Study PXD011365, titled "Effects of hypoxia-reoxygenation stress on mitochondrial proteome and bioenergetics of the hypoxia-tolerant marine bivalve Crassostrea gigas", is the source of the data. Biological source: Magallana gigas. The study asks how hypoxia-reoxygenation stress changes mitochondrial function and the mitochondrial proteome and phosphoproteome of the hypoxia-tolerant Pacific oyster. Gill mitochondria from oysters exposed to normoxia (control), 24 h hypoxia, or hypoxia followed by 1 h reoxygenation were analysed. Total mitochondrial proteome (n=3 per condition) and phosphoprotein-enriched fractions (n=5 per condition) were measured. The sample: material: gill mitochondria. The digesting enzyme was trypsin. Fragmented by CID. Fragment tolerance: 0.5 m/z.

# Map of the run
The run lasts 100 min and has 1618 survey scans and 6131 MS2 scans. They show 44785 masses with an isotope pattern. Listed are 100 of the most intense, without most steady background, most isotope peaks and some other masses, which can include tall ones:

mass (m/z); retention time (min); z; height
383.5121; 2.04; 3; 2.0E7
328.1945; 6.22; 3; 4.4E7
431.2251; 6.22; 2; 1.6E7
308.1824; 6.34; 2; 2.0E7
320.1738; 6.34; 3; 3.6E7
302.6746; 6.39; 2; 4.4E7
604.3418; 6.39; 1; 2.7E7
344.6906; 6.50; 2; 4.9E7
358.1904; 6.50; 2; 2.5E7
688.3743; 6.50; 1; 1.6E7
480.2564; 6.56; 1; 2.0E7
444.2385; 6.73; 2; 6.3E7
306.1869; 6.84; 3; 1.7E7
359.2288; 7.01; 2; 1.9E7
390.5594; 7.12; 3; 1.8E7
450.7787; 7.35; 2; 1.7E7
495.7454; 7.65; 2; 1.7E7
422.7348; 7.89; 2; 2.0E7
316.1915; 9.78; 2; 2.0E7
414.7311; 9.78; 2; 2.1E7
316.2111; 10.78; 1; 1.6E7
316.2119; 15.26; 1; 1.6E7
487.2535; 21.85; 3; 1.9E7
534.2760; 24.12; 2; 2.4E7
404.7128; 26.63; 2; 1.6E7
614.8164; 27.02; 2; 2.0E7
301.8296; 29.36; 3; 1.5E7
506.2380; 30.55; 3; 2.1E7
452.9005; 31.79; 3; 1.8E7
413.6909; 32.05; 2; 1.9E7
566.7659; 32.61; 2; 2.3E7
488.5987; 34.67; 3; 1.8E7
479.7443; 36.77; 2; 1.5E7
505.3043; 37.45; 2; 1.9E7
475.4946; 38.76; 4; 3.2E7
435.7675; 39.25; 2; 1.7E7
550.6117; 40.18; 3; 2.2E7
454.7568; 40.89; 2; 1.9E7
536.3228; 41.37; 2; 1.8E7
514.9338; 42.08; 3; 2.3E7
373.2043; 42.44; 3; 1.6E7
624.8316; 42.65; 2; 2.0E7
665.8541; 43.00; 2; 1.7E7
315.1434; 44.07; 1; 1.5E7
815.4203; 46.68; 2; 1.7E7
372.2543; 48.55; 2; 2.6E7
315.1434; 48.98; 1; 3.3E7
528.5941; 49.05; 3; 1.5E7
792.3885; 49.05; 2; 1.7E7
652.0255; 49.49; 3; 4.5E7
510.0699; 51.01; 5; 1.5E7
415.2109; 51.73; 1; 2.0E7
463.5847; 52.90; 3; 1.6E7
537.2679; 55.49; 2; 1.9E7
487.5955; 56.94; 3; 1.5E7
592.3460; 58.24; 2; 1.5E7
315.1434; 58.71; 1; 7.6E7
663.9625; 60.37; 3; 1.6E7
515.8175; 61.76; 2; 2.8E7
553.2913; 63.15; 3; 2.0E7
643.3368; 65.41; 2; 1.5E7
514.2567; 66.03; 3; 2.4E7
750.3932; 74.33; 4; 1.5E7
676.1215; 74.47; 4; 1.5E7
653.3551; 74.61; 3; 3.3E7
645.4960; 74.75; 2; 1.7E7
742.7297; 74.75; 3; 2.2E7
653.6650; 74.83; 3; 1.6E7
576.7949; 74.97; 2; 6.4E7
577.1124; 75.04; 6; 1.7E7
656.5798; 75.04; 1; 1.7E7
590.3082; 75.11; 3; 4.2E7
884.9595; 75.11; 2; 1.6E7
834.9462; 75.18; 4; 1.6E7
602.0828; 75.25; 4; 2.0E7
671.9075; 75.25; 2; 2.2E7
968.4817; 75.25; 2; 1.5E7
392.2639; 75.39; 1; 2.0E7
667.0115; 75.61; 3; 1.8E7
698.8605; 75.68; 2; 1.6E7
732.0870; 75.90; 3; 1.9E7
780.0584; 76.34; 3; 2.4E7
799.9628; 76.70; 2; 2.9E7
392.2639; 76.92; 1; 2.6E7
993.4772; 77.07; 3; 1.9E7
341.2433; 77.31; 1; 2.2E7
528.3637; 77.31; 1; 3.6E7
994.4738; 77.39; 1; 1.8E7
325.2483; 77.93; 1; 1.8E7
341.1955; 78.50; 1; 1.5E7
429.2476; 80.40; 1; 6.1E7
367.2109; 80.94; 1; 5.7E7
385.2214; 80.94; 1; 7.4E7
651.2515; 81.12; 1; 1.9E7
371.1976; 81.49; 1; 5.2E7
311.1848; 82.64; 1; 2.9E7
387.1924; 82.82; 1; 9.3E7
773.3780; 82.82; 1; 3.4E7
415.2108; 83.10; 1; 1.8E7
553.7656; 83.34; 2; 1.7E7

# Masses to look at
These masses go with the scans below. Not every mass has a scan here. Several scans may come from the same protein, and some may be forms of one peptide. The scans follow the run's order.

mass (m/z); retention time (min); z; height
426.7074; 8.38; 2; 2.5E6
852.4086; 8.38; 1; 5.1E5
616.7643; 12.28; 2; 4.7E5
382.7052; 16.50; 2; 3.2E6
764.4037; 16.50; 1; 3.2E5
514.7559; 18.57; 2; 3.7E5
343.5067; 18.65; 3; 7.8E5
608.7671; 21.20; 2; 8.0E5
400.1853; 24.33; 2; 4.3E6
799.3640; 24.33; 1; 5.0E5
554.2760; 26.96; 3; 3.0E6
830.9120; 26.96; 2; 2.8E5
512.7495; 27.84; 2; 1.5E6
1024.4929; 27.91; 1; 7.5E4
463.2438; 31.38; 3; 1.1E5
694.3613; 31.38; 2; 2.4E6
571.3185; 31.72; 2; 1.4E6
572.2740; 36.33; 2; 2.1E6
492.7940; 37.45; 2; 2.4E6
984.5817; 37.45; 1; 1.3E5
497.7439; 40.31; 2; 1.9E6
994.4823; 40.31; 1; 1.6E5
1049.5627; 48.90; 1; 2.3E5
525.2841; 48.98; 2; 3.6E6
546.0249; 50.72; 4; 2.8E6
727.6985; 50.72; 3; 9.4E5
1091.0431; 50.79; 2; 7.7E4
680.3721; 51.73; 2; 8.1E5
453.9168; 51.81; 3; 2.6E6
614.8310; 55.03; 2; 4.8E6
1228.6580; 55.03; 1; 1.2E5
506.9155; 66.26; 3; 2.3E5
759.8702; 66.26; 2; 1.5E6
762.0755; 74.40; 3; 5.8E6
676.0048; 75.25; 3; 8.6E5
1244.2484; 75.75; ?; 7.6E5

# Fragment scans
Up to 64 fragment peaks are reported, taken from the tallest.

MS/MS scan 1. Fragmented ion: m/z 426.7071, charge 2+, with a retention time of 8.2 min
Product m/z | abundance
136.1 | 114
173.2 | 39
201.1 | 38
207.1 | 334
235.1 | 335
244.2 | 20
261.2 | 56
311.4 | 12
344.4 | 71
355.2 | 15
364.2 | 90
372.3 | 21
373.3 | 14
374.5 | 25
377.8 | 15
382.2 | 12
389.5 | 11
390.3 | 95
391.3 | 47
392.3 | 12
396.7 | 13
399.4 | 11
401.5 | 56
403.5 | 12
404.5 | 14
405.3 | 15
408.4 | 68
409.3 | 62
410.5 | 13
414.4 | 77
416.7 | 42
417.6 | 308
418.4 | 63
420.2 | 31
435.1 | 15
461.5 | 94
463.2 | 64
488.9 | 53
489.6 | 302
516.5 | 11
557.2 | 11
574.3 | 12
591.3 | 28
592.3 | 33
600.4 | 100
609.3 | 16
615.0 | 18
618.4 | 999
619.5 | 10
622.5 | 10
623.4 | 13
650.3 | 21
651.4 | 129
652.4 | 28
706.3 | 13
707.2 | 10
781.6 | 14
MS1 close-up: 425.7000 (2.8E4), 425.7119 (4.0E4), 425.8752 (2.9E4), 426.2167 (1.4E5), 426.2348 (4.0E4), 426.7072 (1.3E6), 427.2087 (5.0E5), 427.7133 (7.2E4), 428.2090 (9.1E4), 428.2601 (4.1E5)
Rank 1: AYEVENK
Conf.: almost certain, 99%
Source protein: Plasminogen (A0A8W8I5I6, Magallana gigas)
Peaks accounted for: 261.2 = y2+ +NK, 390.3 = y3+ +E, 489.6 = y4+ +V, 618.4 = y5+ +E, 235.1 = b2+ +AY, 364.2 = b3+ +E, 463.2 = b4+ +V, 592.3 = b5+ +E, 244.2 = y2-NH3+, 372.3 = y3-H2O+, 600.4 = y5-H2O+, 207.1 = a2+, 417.6 = p-H2O++, 136.1 = imm(Y), 619.5 = y5+ M+1

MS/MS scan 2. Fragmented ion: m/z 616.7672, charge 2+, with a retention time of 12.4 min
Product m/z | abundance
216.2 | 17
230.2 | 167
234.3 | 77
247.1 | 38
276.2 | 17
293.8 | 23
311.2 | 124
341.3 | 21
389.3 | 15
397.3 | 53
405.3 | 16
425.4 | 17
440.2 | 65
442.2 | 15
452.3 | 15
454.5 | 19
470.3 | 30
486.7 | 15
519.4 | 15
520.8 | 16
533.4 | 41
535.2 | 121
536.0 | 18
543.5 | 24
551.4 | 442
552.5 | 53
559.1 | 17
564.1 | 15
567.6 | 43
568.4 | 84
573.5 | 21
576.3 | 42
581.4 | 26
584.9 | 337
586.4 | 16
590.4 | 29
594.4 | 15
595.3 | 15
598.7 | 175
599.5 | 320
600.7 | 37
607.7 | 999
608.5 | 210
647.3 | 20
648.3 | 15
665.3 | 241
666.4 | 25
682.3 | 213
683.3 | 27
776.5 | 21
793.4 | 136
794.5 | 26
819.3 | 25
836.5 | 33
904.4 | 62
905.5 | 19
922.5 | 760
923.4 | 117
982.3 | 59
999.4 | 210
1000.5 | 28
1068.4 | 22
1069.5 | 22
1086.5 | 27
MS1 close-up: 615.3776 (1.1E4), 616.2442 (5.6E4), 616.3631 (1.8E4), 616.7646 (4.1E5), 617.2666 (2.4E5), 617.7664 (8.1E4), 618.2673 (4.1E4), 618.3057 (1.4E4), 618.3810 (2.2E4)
Rank 1: YM(+15.99)EQNPGYSK
Conf.: almost certain, 99%
Source protein: EF-hand domain-containing family member C2 (A0A8W8ISY1, Magallana gigas)
Peaks accounted for: 234.3 = y2+ +SK, 397.3 = y3+ +Y, 551.4 = y5+ +PG, 793.4 = y7+ +QN, 922.5 = y8+ +E, 535.2 = y9++ +M(+15.99), 311.2 = b2+ +YM(+15.99), 440.2 = b3+ +E, 568.4 = b4+ +Q, 682.3 = b5+ +N, 836.5 = b7+ +PG, 999.4 = b8+ +Y, 1086.5 = b9+ +S, 533.4 = y5-H2O+, 904.4 = y8-H2O+, 819.3 = b7-NH3+, 1068.4 = b9-H2O+, 665.3 = y6+ or b5-NH3+, 607.7 = p-H2O++, 552.5 = y5+ M+1, 683.3 = b5+ M+1, 794.5 = y7+ M+1, 923.4 = y8+ M+1, 1000.5 = b8+ M+1

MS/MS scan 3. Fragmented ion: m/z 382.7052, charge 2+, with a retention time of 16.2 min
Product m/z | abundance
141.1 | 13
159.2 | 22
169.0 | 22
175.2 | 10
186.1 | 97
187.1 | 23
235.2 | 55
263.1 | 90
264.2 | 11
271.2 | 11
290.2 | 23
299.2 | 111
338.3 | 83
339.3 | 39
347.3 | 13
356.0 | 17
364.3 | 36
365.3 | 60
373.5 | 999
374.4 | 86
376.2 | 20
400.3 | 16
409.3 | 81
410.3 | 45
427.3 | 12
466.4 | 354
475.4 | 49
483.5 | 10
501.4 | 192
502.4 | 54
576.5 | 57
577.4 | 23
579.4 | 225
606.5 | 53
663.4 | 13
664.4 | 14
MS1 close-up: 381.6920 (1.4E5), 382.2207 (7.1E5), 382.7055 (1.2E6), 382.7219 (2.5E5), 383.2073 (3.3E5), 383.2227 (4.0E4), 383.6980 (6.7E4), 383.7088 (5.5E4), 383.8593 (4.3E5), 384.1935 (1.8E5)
Rank 1: ANLGAYR
Conf.: highly likely, 95%
Source protein: Plasminogen (A0A8W8I5I6, Magallana gigas)
Peaks accounted for: 175.2 = y1+ +R, 338.3 = y2+ +Y, 409.3 = y3+ +A, 466.4 = y4+ +G, 579.4 = y5+ +L, 290.2 = y5++, 186.1 = b2+ +AN, 299.2 = b3+ +L, 427.3 = b5+ +GA, 169.0 = b2-NH3+, 373.5 = p-H2O++

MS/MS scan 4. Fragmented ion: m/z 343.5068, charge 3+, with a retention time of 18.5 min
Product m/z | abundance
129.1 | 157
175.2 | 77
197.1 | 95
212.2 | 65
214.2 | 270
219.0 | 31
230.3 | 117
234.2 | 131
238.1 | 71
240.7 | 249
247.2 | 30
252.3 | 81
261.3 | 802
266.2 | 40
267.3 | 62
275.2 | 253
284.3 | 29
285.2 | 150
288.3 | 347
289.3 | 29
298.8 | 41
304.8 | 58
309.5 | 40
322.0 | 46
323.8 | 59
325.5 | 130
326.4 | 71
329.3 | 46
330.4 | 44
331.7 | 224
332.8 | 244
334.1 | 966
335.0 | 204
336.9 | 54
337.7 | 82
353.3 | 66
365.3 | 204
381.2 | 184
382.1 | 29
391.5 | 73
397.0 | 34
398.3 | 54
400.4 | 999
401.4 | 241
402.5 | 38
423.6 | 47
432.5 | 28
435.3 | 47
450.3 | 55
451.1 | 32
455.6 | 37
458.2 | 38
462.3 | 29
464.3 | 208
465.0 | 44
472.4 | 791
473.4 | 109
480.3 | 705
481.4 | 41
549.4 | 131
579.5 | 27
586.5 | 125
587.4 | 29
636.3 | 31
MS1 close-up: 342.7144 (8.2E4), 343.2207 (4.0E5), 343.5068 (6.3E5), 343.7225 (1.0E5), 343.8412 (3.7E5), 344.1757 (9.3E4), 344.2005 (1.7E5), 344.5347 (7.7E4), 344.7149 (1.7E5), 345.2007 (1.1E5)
Rank 1: TKYGVDMSK
Conf.: almost certain, 99%
Source protein: Plasminogen (A0A8W8I5I6, Magallana gigas)
Peaks accounted for: 234.2 = y2+ +SK, 365.3 = y3+ +M, 480.3 = y4+ +D, 240.7 = y4++, 636.3 = y6+ +GV, 400.4 = y7++ +Y, 464.3 = y8++ +K, 230.3 = b2+ +TK, 197.1 = b3++ +Y, 450.3 = b4+ +G, 549.4 = b5+ +V, 275.2 = b5++, 332.8 = b6++ +D, 398.3 = b7++ +M, 129.1 = y1-H2O+, 337.7 = p-H2O+++, 481.4 = y4+ M+1

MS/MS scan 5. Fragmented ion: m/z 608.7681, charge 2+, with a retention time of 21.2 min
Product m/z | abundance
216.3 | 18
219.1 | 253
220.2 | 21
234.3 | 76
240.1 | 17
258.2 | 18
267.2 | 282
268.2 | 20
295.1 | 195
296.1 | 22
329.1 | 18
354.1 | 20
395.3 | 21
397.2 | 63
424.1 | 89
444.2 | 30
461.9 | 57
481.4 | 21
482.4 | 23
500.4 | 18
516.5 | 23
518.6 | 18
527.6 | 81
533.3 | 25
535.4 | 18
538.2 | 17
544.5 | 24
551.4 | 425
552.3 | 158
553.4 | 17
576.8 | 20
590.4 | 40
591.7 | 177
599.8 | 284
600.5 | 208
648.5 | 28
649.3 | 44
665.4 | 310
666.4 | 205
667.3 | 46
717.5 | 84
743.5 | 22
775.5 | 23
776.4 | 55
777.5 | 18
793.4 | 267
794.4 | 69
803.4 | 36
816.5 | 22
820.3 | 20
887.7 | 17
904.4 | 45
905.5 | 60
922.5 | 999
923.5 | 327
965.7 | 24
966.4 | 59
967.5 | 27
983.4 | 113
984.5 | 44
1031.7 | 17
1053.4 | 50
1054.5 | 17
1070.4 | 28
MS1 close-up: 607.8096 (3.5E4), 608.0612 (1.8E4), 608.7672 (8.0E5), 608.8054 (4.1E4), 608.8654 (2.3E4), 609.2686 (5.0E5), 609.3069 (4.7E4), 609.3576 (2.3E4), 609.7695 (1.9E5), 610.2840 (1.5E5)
Against scan 2, this peptide measures about 16.00 Da lighter. Shared peaks include scan 2's y2+, y3+, y5+, y7+ and y8+. Shifted by that mass, divided by the ion's charge: scan 2's b2+ to 295.1, b3+ to 424.1, b8+ to 983.4, b9+ to 1070.4, y9++ to 527.6.
Rank 1: YMEQNPGYSK
Conf.: almost certain, 99%
Source protein: EF-hand domain-containing family member C2 (A0A8W8ISY1, Magallana gigas)
Peaks accounted for: 234.3 = y2+ +SK, 397.2 = y3+ +Y, 551.4 = y5+ +PG, 665.4 = y6+ +N, 793.4 = y7+ +Q, 922.5 = y8+ +E, 461.9 = y8++, 527.6 = y9++ +M, 295.1 = b2+ +YM, 424.1 = b3+ +E, 983.4 = b8+, 1070.4 = b9+ +S, 533.3 = y5-H2O+, 775.5 = y7-H2O+, 776.4 = y7-NH3+, 904.4 = y8-H2O+, 905.5 = y8-NH3+, 649.3 = b5-NH3+, 803.4 = b7-NH3+, 966.4 = b8-NH3+, 267.2 = a2+, 599.8 = p-H2O++, 777.5 = y7-NH3+ M+1, 794.4 = y7+ M+1, 923.5 = y8+ M+1, 967.5 = b8-NH3+ M+1, 984.5 = b8+ M+1

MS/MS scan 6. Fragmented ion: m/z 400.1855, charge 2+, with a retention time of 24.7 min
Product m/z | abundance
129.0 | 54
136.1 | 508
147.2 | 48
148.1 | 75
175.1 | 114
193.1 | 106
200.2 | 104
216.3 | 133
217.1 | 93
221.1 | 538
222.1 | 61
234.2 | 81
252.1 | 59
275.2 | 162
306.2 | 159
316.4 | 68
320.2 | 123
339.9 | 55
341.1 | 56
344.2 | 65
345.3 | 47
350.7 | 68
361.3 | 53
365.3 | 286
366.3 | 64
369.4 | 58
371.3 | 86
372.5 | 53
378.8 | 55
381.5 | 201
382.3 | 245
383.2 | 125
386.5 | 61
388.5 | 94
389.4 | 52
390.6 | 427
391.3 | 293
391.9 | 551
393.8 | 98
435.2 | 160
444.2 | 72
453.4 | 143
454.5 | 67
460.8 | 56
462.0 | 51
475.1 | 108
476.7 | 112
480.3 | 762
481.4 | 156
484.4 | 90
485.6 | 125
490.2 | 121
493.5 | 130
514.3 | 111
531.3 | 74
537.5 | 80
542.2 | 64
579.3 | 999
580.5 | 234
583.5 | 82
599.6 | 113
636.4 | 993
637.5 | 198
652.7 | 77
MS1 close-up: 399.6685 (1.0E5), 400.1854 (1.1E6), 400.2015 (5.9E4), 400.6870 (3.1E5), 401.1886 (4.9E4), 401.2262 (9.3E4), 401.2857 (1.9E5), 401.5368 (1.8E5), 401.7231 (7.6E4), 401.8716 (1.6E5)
Against scan 4, this peptide measures about 229.14 Da lighter. Recurring here: that scan's y2+, y3+, y4+ and y6+. Shifted by that mass: scan 4's b4+ to 221.1 (b2+ here), b5+ to 320.2 (b3+ here).
Rank 1: YGVDMSK
Conf.: almost certain, 99%
Source protein: Plasminogen (A0A8W8I5I6, Magallana gigas)
Peaks accounted for: 147.2 = y1+ +K, 234.2 = y2+ +S, 365.3 = y3+ +M, 480.3 = y4+ +D, 579.3 = y5+ +V, 636.4 = y6+ +G, 221.1 = b2+ +YG, 320.2 = b3+ +V, 435.2 = b4+ +D, 193.1 = a2+, 391.3 = p-H2O++, 366.3 = y3+ M+1, 481.4 = y4+ M+1, 580.5 = y5+ M+1, 637.5 = y6+ M+1

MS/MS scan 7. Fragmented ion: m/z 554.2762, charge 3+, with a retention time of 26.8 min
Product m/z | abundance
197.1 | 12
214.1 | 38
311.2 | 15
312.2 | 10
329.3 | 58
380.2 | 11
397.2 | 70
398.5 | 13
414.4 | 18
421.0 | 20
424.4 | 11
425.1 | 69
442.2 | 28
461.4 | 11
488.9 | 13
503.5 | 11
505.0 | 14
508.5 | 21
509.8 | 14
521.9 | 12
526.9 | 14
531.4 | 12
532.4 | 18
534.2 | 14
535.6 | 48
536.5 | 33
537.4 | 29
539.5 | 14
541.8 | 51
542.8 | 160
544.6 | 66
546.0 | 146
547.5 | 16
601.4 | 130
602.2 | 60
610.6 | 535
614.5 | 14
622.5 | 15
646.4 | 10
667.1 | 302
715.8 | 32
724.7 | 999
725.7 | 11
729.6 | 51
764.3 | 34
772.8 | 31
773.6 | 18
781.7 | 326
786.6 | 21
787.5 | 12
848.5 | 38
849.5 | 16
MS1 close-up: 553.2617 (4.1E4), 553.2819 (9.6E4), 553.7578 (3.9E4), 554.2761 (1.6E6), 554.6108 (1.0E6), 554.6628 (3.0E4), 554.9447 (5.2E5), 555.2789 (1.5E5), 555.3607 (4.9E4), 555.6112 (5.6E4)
Rank 1: VNDIENKPENPYTK
Conf.: almost certain, 99%
Source protein: EF-hand domain-containing family member C2 (A0A8W8ISY1, Magallana gigas)
Peaks accounted for: 508.5 = y4+, 848.5 = y7+ +PEN, 546.0 = y9++ +NK, 610.6 = y10++ +E, 667.1 = y11++ +I, 724.7 = y12++ +D, 781.7 = y13++ +N, 214.1 = b2+ +VN, 329.3 = b3+ +D, 442.2 = b4+ +I, 601.4 = y10-H2O++, 849.5 = y7+ M+1

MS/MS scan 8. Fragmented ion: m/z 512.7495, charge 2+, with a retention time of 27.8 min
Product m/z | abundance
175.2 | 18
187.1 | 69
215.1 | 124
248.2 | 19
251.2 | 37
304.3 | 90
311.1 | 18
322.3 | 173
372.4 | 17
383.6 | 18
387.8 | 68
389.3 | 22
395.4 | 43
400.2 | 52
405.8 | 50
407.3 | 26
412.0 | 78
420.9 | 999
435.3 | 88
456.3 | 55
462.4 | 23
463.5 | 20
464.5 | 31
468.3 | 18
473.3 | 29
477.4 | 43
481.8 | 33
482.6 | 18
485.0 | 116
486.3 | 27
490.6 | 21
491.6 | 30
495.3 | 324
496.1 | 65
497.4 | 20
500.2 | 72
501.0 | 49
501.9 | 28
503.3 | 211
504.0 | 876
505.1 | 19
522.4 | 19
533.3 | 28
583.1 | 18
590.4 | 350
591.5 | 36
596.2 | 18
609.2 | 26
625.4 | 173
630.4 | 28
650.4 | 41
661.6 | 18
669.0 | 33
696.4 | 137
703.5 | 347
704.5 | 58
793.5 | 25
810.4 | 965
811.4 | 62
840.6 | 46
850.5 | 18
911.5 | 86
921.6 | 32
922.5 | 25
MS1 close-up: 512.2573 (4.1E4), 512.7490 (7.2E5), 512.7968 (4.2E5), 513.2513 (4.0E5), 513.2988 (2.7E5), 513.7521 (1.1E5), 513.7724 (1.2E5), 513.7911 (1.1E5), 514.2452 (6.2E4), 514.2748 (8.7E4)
Rank 1: LTNADDFTK
Conf.: almost certain, 99%
Source protein: EF-hand domain-containing family member C2 (A0A8W8ISY1, Magallana gigas)
Peaks accounted for: 248.2 = y2+ +TK, 395.4 = y3+ +F, 625.4 = y5+ +DD, 696.4 = y6+ +A, 810.4 = y7+ +N, 405.8 = y7++, 911.5 = y8+ +T, 456.3 = y8++, 215.1 = b2+ +LT, 400.2 = b4+ +NA, 630.4 = b6+ +DD, 304.3 = y5-H2O++, 793.5 = y7-NH3+, 187.1 = a2+, 504.0 = p-H2O++, 811.4 = y7+ M+1

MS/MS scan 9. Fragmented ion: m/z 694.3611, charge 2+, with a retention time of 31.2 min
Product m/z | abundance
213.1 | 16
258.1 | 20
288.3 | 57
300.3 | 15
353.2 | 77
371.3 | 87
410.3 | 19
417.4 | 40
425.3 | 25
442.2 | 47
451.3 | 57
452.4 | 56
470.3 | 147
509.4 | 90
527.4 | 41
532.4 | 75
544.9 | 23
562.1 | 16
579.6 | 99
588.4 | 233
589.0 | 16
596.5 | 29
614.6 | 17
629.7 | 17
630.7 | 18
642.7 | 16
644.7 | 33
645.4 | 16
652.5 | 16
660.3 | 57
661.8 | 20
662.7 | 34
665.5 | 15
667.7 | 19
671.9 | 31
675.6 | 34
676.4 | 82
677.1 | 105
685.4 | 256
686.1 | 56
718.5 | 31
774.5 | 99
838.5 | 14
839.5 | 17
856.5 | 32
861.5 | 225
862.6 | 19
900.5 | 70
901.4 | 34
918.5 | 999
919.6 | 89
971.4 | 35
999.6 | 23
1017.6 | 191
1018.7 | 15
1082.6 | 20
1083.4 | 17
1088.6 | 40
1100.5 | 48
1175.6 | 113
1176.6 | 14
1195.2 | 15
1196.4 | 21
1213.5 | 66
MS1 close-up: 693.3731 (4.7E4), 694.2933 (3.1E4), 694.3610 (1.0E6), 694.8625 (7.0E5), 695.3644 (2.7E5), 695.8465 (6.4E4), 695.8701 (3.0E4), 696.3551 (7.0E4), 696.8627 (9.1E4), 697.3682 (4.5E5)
Rank 1: LVSAVGSNQDEIR
Conf.: almost certain, 99%
Source protein: EF-hand domain-containing family member C2 (A0A8W8ISY1, Magallana gigas)
Peaks accounted for: 288.3 = y2+ +IR, 417.4 = y3+ +E, 532.4 = y4+ +D, 660.3 = y5+ +Q, 774.5 = y6+ +N, 861.5 = y7+ +S, 918.5 = y8+ +G, 1017.6 = y9+ +V, 1088.6 = y10+ +A, 544.9 = y10++, 1175.6 = y11+ +S, 588.4 = y11++, 371.3 = b4+, 470.3 = b5+ +V, 527.4 = b6+ +G, 856.5 = b9+ +SNQ, 971.4 = b10+ +D, 1100.5 = b11+ +E, 1213.5 = b12+ +I, 900.5 = y8-H2O+, 999.6 = y9-H2O+, 579.6 = y11-H2O++, 353.2 = b4-H2O+, 596.5 = b7-H2O+, 1082.6 = b11-H2O+, 442.2 = a5+, 509.4 = b6-H2O+ or y9++, 685.4 = p-H2O++, 862.6 = y7+ M+1, 919.6 = y8+ M+1, 1018.7 = y9+ M+1, 1176.6 = y11+ M+1

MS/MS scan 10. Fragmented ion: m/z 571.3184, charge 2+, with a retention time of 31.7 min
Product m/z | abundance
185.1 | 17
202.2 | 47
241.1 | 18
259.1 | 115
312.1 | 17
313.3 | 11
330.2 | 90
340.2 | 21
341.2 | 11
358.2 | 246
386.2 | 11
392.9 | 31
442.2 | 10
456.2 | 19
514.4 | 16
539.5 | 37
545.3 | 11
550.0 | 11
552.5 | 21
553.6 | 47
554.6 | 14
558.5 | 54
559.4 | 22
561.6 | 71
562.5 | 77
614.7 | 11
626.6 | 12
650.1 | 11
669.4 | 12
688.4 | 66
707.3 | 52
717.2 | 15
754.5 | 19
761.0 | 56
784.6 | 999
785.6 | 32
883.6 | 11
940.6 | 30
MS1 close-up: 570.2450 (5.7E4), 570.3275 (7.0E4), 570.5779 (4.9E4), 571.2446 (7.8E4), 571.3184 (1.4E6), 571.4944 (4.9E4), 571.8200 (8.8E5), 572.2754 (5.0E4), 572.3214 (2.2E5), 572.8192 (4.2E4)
Rank 1: NSGVPQGTLIR
Conf.: almost certain, 99%
Source protein: EF-hand domain-containing family member C2 (A0A8W8ISY1, Magallana gigas)
Peaks accounted for: 784.6 = y7+, 392.9 = y7++, 940.6 = y9+ +GV, 202.2 = b2+ +NS, 259.1 = b3+ +G, 358.2 = b4+ +V, 340.2 = b4-H2O+, 330.2 = a4+, 562.5 = p-H2O++, 785.6 = y7+ M+1

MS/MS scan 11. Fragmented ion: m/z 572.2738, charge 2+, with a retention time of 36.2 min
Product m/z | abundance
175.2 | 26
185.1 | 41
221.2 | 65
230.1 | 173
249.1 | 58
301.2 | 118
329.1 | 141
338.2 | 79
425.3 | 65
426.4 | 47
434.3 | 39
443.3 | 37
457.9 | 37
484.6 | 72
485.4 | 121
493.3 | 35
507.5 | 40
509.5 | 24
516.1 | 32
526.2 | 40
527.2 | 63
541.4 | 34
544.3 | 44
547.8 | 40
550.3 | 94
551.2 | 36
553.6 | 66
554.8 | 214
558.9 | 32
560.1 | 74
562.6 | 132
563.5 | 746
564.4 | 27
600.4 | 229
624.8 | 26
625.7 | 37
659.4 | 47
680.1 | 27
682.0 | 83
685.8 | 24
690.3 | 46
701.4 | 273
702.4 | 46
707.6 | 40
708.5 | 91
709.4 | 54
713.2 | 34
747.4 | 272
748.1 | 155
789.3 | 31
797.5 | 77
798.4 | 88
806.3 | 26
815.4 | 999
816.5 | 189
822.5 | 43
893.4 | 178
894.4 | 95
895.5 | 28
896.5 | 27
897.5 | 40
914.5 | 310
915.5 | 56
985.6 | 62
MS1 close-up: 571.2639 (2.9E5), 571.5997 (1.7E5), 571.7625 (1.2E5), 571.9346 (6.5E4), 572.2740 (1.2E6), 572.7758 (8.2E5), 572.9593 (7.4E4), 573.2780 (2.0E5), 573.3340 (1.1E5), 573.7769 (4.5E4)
Rank 1: TGAVNTDFYR
Conf.: almost certain, 99%
Source protein: EF-hand domain-containing family member C2 (A0A8W8ISY1, Magallana gigas)
Peaks accounted for: 175.2 = y1+ +R, 338.2 = y2+ +Y, 485.4 = y3+ +F, 600.4 = y4+ +D, 701.4 = y5+ +T, 815.4 = y6+ +N, 914.5 = y7+ +V, 457.9 = y7++, 985.6 = y8+ +A, 493.3 = y8++, 230.1 = b3+ +TGA, 329.1 = b4+ +V, 443.3 = b5+ +N, 544.3 = b6+ +T, 659.4 = b7+ +D, 797.5 = y6-H2O+, 798.4 = y6-NH3+, 897.5 = y7-NH3+, 425.3 = b5-H2O+, 527.2 = b6-NH3+, 301.2 = a4+, 563.5 = p-H2O++, 702.4 = y5+ M+1, 816.5 = y6+ M+1, 915.5 = y7+ M+1

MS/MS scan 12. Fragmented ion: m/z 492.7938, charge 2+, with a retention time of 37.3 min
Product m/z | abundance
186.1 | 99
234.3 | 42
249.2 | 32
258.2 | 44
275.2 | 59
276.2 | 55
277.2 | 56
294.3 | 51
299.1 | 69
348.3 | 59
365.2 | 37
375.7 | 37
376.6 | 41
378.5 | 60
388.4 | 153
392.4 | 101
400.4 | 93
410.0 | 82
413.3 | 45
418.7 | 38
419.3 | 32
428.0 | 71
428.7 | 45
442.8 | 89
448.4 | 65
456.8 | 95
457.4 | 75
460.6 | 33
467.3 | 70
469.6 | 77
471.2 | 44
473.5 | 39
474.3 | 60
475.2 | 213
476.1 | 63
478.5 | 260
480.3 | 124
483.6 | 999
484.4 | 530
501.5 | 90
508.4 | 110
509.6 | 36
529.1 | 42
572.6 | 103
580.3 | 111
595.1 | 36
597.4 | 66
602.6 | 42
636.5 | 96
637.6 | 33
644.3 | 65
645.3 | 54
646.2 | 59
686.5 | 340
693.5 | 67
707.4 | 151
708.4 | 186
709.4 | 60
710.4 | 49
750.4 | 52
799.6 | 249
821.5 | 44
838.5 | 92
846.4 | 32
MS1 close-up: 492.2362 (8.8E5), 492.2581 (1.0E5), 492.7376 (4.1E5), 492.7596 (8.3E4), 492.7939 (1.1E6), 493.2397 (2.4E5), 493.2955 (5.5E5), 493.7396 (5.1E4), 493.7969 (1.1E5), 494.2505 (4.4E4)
Rank 1: ANINAILQK
Conf.: almost certain, 99%
Source protein: EF-hand domain-containing family member C2 (A0A8W8ISY1, Magallana gigas)
Peaks accounted for: 275.2 = y2+ +QK, 388.4 = y3+ +L, 501.5 = y4+ +I, 572.6 = y5+ +A, 686.5 = y6+ +N, 799.6 = y7+ +I, 400.4 = y7++, 186.1 = b2+ +AN, 299.1 = b3+ +I, 413.3 = b4+ +N, 597.4 = b6+ +AI, 838.5 = b8+ +LQ, 258.2 = y2-NH3+, 467.3 = b5-NH3+, 580.3 = b6-NH3+, 693.5 = b7-NH3+, 821.5 = b8-NH3+, 483.6 = p-H2O++

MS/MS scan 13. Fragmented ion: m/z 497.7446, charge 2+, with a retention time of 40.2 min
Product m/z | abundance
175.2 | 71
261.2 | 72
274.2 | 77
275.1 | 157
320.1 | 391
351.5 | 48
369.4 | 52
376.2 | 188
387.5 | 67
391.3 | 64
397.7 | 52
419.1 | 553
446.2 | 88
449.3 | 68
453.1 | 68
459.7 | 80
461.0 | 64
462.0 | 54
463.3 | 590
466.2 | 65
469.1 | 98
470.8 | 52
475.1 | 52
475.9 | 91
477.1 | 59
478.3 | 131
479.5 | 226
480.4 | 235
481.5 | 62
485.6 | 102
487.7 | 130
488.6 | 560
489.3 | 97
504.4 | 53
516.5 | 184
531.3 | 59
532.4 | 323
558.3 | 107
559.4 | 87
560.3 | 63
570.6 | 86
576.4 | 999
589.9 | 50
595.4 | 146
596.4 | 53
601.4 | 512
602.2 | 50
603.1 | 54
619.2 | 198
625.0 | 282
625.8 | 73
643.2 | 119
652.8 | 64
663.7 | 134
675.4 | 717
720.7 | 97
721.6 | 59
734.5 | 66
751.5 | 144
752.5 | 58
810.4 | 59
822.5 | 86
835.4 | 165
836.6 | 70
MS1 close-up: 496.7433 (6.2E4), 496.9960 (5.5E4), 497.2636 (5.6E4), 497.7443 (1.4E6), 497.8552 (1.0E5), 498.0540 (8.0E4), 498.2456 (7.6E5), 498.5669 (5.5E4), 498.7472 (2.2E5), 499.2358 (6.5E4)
Rank 1: DGFVLSDNK
Conf.: almost certain, 99%
Source protein: Plasminogen (A0A8W8I5I6, Magallana gigas)
Peaks accounted for: 261.2 = y2+ +NK, 376.2 = y3+ +D, 463.3 = y4+ +S, 576.4 = y5+ +L, 675.4 = y6+ +V, 822.5 = y7+ +F, 320.1 = b3+ +DGF, 419.1 = b4+ +V, 532.4 = b5+ +L, 619.2 = b6+ +S, 734.5 = b7+ +D, 601.4 = b6-H2O+, 504.4 = a5+, 488.6 = p-H2O++, 602.2 = b6-H2O+ M+1

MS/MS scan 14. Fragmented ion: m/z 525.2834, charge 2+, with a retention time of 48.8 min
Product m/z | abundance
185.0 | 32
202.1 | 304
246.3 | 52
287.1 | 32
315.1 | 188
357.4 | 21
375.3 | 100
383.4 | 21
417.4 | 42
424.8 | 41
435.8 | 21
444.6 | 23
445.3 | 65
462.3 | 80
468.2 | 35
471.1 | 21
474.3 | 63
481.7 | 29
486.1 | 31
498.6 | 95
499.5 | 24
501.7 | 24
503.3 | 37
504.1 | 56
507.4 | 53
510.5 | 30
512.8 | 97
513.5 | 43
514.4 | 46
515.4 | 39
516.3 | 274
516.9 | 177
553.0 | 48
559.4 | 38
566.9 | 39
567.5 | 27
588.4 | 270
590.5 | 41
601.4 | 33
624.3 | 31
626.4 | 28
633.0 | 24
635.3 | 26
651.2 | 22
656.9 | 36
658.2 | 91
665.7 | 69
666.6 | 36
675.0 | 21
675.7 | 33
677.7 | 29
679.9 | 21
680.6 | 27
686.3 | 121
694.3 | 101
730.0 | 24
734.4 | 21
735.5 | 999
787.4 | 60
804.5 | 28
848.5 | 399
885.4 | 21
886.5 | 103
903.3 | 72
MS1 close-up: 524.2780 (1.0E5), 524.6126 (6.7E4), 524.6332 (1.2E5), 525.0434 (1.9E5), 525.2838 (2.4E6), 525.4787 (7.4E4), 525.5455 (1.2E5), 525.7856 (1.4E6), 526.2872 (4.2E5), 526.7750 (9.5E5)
Rank 1: SNIFNVEVK
Conf.: almost certain, 99%
Source protein: Plasminogen (A0A8W8I5I6, Magallana gigas)
Peaks accounted for: 246.3 = y2+ +VK, 375.3 = y3+ +E, 474.3 = y4+ +V, 588.4 = y5+ +N, 735.5 = y6+ +F, 848.5 = y7+ +I, 202.1 = b2+ +SN, 315.1 = b3+ +I, 462.3 = b4+ +F, 804.5 = b7+ +NVE, 445.3 = b4-NH3+, 787.4 = b7-NH3+, 885.4 = b8-H2O+, 886.5 = b8-NH3+, 516.3 = p-H2O++

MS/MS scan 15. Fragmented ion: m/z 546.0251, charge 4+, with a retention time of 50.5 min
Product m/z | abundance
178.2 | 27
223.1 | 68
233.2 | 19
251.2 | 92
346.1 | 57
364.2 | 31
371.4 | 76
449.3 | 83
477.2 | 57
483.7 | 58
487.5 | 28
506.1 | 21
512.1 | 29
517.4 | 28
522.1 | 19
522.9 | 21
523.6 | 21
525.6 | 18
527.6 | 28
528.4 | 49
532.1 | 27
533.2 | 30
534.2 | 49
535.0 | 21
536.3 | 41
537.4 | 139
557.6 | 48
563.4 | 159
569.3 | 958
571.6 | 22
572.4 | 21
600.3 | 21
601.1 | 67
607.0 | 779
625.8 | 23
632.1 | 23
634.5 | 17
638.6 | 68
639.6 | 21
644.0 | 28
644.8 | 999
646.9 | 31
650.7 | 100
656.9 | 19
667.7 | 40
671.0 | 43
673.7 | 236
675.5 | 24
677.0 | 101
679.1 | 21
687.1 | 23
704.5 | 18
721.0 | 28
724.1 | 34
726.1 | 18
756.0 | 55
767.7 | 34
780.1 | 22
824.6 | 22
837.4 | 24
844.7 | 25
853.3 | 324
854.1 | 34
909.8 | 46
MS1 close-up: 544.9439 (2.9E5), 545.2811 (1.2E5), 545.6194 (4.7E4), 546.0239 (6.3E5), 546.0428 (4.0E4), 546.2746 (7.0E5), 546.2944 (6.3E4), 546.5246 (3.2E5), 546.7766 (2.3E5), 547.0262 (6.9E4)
Rank 1: YSLIGNSFTVKDDTDQIHK
Conf.: almost certain, 99%
Source protein: Plasminogen (A0A8W8I5I6, Magallana gigas)
Peaks accounted for: 650.7 = y11++, 824.6 = y14++ +NSF, 853.3 = y15++ +G, 569.3 = y15+++, 607.0 = y16+++ +I, 644.8 = y17+++ +L, 673.7 = y18+++ +S, 251.2 = b2+ +YS, 364.2 = b3+ +L, 477.2 = b4+ +I, 534.2 = b5+ +G, 721.0 = b13++, 223.1 = a2+, 449.3 = a4+, 563.4 = y15-NH3+++ or y15-H2O+++

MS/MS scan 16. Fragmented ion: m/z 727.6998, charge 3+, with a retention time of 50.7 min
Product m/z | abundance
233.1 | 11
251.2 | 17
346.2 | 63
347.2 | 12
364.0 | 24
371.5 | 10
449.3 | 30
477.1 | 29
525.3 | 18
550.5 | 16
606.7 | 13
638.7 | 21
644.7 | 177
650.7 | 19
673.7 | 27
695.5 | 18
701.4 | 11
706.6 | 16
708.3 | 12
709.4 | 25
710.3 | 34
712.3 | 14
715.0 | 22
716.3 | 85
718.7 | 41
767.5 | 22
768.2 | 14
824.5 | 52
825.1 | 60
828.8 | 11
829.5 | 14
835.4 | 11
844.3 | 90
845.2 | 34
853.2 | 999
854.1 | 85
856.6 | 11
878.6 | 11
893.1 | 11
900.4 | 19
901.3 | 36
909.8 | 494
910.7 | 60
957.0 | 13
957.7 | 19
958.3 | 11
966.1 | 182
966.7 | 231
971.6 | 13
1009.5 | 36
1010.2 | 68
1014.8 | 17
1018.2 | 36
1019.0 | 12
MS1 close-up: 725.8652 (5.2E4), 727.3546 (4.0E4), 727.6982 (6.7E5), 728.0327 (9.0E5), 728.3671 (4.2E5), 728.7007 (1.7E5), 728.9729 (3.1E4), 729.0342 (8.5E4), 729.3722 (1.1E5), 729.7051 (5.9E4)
The same neutral mass as scan 15, in a different charge state and at about the same time. Recurring here: scan 15's b3+, y14++, y15++ and y17+++.
Rank 1: YSLIGNSFTVKDDTDQIHK
Conf.: almost certain, 99%
Source protein: Plasminogen (A0A8W8I5I6, Magallana gigas)
Peaks accounted for: 767.5 = y13++, 824.5 = y14++ +N, 853.2 = y15++ +G, 909.8 = y16++ +I, 966.1 = y17++ +L, 644.7 = y17+++, 364.0 = b3+ +YSL, 1018.2 = b18++, 715.0 = y12-H2O++, 346.2 = b3-H2O+, 449.3 = a4+, 844.3 = y15-H2O++ or y15-NH3++

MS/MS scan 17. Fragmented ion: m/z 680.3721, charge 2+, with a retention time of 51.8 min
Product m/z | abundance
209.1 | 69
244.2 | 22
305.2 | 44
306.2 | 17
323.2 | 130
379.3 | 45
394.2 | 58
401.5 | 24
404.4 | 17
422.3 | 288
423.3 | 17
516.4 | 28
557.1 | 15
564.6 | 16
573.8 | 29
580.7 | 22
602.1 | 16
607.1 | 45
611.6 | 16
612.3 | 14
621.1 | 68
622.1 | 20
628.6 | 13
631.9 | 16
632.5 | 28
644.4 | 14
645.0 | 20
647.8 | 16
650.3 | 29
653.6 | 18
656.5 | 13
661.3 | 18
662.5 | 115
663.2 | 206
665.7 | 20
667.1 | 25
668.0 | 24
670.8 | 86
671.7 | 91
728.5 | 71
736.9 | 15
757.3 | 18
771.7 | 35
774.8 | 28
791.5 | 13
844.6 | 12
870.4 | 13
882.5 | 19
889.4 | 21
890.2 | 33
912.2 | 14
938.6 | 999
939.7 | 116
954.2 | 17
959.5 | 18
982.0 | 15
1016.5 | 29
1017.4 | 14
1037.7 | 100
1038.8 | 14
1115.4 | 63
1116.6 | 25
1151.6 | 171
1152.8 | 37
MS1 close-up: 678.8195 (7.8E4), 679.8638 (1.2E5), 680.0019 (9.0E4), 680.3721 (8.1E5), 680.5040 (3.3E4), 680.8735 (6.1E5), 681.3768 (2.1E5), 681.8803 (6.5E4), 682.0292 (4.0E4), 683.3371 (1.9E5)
Rank 1: AHNVPLPDDLLR
Conf.: almost certain, 99%
Source protein: EF-hand domain-containing family member C2 (A0A8W8ISY1, Magallana gigas)
Peaks accounted for: 401.5 = y3+ +LLR, 516.4 = y4+ +D, 728.5 = y6+ +PD, 938.6 = y8+ +PL, 1037.7 = y9+ +V, 1151.6 = y10+ +N, 645.0 = y11++ +H, 209.1 = b2+ +AH, 323.2 = b3+ +N, 422.3 = b4+ +V, 632.5 = b6+ +PL, 305.2 = b3-H2O+, 394.2 = a4+, 671.7 = p-H2O++, 423.3 = b4+ M+1, 939.7 = y8+ M+1, 1038.8 = y9+ M+1, 1152.8 = y10+ M+1

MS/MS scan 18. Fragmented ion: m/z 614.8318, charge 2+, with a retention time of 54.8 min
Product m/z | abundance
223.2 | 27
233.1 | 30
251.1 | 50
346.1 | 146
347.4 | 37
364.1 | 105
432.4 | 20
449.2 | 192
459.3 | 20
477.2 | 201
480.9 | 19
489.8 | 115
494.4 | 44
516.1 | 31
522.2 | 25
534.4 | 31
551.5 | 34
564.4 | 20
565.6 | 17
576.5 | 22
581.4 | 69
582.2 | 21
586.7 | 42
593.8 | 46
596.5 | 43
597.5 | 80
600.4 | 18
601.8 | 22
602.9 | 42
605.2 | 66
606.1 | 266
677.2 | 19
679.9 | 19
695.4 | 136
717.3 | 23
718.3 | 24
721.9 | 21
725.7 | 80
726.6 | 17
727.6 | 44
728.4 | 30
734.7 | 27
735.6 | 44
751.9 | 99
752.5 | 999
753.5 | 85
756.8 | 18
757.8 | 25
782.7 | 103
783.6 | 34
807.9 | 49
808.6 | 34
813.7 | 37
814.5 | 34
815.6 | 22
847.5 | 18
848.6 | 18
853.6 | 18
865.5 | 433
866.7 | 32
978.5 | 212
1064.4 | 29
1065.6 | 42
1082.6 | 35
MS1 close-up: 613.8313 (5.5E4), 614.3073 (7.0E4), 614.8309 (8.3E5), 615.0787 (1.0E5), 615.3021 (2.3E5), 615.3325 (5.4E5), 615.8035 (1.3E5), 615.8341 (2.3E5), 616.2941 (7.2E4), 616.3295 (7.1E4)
Against scan 15, the neutral mass is about 952.42 Da lighter. The peaks in common include scan 15's b2+, b3+, b4+ and b5+.
Rank 1: YSLIGNSFTVK
Conf.: almost certain, 99%
Source protein: Plasminogen (A0A8W8I5I6, Magallana gigas)
Peaks accounted for: 494.4 = y4+, 581.4 = y5+ +S, 695.4 = y6+ +N, 752.5 = y7+ +G, 865.5 = y8+ +I, 978.5 = y9+ +L, 489.8 = y9++, 251.1 = b2+ +YS, 364.1 = b3+ +L, 477.2 = b4+ +I, 534.4 = b5+ +G, 1082.6 = b10+, 847.5 = y8-H2O+, 233.1 = b2-H2O+, 346.1 = b3-H2O+, 459.3 = b4-H2O+, 718.3 = b7-NH3+, 223.2 = a2+, 449.2 = a4+, 606.1 = p-H2O++, 582.2 = y5+ M+1, 753.5 = y7+ M+1, 866.7 = y8+ M+1

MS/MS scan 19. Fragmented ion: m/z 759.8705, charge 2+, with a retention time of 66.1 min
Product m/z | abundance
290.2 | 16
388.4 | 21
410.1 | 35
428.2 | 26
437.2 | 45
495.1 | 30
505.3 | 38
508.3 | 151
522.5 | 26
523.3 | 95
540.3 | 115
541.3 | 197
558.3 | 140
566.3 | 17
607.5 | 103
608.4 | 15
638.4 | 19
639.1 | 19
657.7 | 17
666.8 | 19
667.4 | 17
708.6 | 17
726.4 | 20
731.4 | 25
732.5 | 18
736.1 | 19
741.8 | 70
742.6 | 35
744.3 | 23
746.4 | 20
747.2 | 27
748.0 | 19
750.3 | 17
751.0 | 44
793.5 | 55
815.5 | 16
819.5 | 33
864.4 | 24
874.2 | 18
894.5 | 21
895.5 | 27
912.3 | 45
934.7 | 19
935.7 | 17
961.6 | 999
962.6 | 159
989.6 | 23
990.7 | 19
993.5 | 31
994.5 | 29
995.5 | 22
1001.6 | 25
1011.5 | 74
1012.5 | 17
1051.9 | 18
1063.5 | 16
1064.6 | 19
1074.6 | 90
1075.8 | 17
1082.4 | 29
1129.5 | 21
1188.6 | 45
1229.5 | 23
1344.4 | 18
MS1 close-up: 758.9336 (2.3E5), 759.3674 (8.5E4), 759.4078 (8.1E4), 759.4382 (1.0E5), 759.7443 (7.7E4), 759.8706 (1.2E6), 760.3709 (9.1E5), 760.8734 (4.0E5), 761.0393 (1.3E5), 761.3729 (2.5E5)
Rank 1: GEGSNLPAWVAFDR
Conf.: almost certain, 99%
Source protein: EF-hand domain-containing family member C2 (A0A8W8ISY1, Magallana gigas)
Peaks accounted for: 290.2 = y2+ +DR, 437.2 = y3+ +F, 508.3 = y4+ +A, 607.5 = y5+ +V, 793.5 = y6+ +W, 864.4 = y7+ +A, 961.6 = y8+ +P, 1074.6 = y9+ +L, 1188.6 = y10+ +N, 731.4 = y13++ +EGS, 558.3 = b6+, 726.4 = b8+ +PA, 912.3 = b9+ +W, 1011.5 = b10+ +V, 1229.5 = b12+ +AF, 428.2 = b5-NH3+, 540.3 = b6-H2O+, 541.3 = b6-NH3+, 894.5 = b9-H2O+, 895.5 = b9-NH3+, 993.5 = b10-H2O+, 751.0 = p-H2O++, 608.4 = y5+ M+1, 962.6 = y8+ M+1, 1012.5 = b10+ M+1, 1075.8 = y9+ M+1

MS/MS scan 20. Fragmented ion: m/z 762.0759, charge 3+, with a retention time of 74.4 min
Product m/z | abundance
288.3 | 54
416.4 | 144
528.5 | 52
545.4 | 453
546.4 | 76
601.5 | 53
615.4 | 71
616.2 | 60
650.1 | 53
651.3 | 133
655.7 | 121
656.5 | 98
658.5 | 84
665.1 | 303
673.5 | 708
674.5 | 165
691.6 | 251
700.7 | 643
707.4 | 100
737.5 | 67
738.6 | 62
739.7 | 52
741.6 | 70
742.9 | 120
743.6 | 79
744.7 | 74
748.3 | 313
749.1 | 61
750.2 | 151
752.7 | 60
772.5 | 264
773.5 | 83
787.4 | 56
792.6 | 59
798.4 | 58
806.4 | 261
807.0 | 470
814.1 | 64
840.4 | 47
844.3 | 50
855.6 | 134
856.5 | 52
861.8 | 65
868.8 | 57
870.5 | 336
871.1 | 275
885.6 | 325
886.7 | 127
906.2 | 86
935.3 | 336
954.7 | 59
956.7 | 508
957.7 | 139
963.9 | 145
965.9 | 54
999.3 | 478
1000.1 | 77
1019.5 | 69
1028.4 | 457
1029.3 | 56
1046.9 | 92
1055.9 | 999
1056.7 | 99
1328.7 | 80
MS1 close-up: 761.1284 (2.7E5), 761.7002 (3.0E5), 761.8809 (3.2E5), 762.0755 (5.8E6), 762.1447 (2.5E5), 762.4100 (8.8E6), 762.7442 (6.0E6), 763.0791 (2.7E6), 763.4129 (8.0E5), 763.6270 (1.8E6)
Rank 1: TQEDAIDSQKLVAIVQEQLR
Conf.: almost certain, 99%
Source protein: EF-hand domain-containing family member C2 (A0A8W8ISY1, Magallana gigas)
Peaks accounted for: 288.3 = y2+ +LR, 416.4 = y3+ +Q, 545.4 = y4+ +E, 673.5 = y5+ +Q, 772.5 = y6+ +V, 885.6 = y7+ +I, 956.7 = y8+ +A, 814.1 = y14++, 906.2 = y16++ +AI, 963.9 = y17++ +D, 1028.4 = y18++ +E, 658.5 = b6+, 615.4 = b11++, 1328.7 = b12+ +V, 665.1 = b12++, 700.7 = b13++ +A, 806.4 = b15++ +IV, 935.3 = b17++ +QE, 999.3 = b18++ +Q, 1055.9 = b19++ +L, 954.7 = y17-H2O++, 691.6 = b13-H2O++, 1046.9 = b19-H2O++, 870.5 = b16++ or y15++, 546.4 = y4+ M+1, 674.5 = y5+ M+1, 886.7 = y7+ M+1, 957.7 = y8+ M+1

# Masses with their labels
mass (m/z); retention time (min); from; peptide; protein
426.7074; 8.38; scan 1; AYEVENK; Plasminogen (A0A8W8I5I6)
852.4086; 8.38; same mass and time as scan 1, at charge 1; AYEVENK; Plasminogen (A0A8W8I5I6)
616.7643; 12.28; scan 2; YM(+15.99)EQNPGYSK; EF-hand domain-containing family member C2 (A0A8W8ISY1)
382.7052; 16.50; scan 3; ANLGAYR; Plasminogen (A0A8W8I5I6)
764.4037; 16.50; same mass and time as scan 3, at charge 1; ANLGAYR; Plasminogen (A0A8W8I5I6)
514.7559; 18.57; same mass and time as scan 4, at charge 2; TKYGVDMSK; Plasminogen (A0A8W8I5I6)
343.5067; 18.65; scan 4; TKYGVDMSK; Plasminogen (A0A8W8I5I6)
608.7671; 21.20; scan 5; YMEQNPGYSK; EF-hand domain-containing family member C2 (A0A8W8ISY1)
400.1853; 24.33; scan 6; YGVDMSK; Plasminogen (A0A8W8I5I6)
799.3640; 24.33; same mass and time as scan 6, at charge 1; YGVDMSK; Plasminogen (A0A8W8I5I6)
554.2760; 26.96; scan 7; VNDIENKPENPYTK; EF-hand domain-containing family member C2 (A0A8W8ISY1)
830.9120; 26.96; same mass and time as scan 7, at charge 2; VNDIENKPENPYTK; EF-hand domain-containing family member C2 (A0A8W8ISY1)
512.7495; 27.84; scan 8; LTNADDFTK; EF-hand domain-containing family member C2 (A0A8W8ISY1)
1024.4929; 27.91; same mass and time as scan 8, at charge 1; LTNADDFTK; EF-hand domain-containing family member C2 (A0A8W8ISY1)
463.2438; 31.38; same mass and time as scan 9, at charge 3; LVSAVGSNQDEIR; EF-hand domain-containing family member C2 (A0A8W8ISY1)
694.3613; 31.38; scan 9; LVSAVGSNQDEIR; EF-hand domain-containing family member C2 (A0A8W8ISY1)
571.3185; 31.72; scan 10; NSGVPQGTLIR; EF-hand domain-containing family member C2 (A0A8W8ISY1)
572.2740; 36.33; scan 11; TGAVNTDFYR; EF-hand domain-containing family member C2 (A0A8W8ISY1)
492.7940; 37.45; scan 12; ANINAILQK; EF-hand domain-containing family member C2 (A0A8W8ISY1)
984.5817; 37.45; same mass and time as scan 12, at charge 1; ANINAILQK; EF-hand domain-containing family member C2 (A0A8W8ISY1)
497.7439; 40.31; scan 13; DGFVLSDNK; Plasminogen (A0A8W8I5I6)
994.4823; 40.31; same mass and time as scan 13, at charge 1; DGFVLSDNK; Plasminogen (A0A8W8I5I6)
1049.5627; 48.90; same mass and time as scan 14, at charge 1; SNIFNVEVK; Plasminogen (A0A8W8I5I6)
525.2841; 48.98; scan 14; SNIFNVEVK; Plasminogen (A0A8W8I5I6)
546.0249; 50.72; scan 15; YSLIGNSFTVKDDTDQIHK; Plasminogen (A0A8W8I5I6)
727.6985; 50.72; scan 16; YSLIGNSFTVKDDTDQIHK; Plasminogen (A0A8W8I5I6)
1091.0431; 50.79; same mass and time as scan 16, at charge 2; YSLIGNSFTVKDDTDQIHK; Plasminogen (A0A8W8I5I6)
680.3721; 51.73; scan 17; AHNVPLPDDLLR; EF-hand domain-containing family member C2 (A0A8W8ISY1)
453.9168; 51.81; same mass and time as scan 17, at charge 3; AHNVPLPDDLLR; EF-hand domain-containing family member C2 (A0A8W8ISY1)
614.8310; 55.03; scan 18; YSLIGNSFTVK; Plasminogen (A0A8W8I5I6)
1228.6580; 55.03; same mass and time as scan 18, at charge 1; YSLIGNSFTVK; Plasminogen (A0A8W8I5I6)
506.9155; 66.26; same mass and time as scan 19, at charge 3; GEGSNLPAWVAFDR; EF-hand domain-containing family member C2 (A0A8W8ISY1)
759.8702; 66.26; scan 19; GEGSNLPAWVAFDR; EF-hand domain-containing family member C2 (A0A8W8ISY1)
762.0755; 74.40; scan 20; TQEDAIDSQKLVAIVQEQLR; EF-hand domain-containing family member C2 (A0A8W8ISY1)
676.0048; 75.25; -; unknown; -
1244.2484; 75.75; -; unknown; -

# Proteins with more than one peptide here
- Scans 1, 3, 4, 6, 13, 14, 15, 16 and 18: 8 peptides of Plasminogen (A0A8W8I5I6, Magallana gigas). These scans cover residues 308-316, 424-432, 437-455, 459-465, 597-605 and 967-973 of its 1028 residues.
- Scans 2, 5, 7, 8, 9, 10, 11, 12, 17, 19 and 20: 10 peptides of EF-hand domain-containing family member C2 (A0A8W8ISY1, Magallana gigas). These scans cover residues 63-76, 122-132, 167-175, 185-198, 322-331, 529-560, 606-625 and 661-672 of its 745 residues.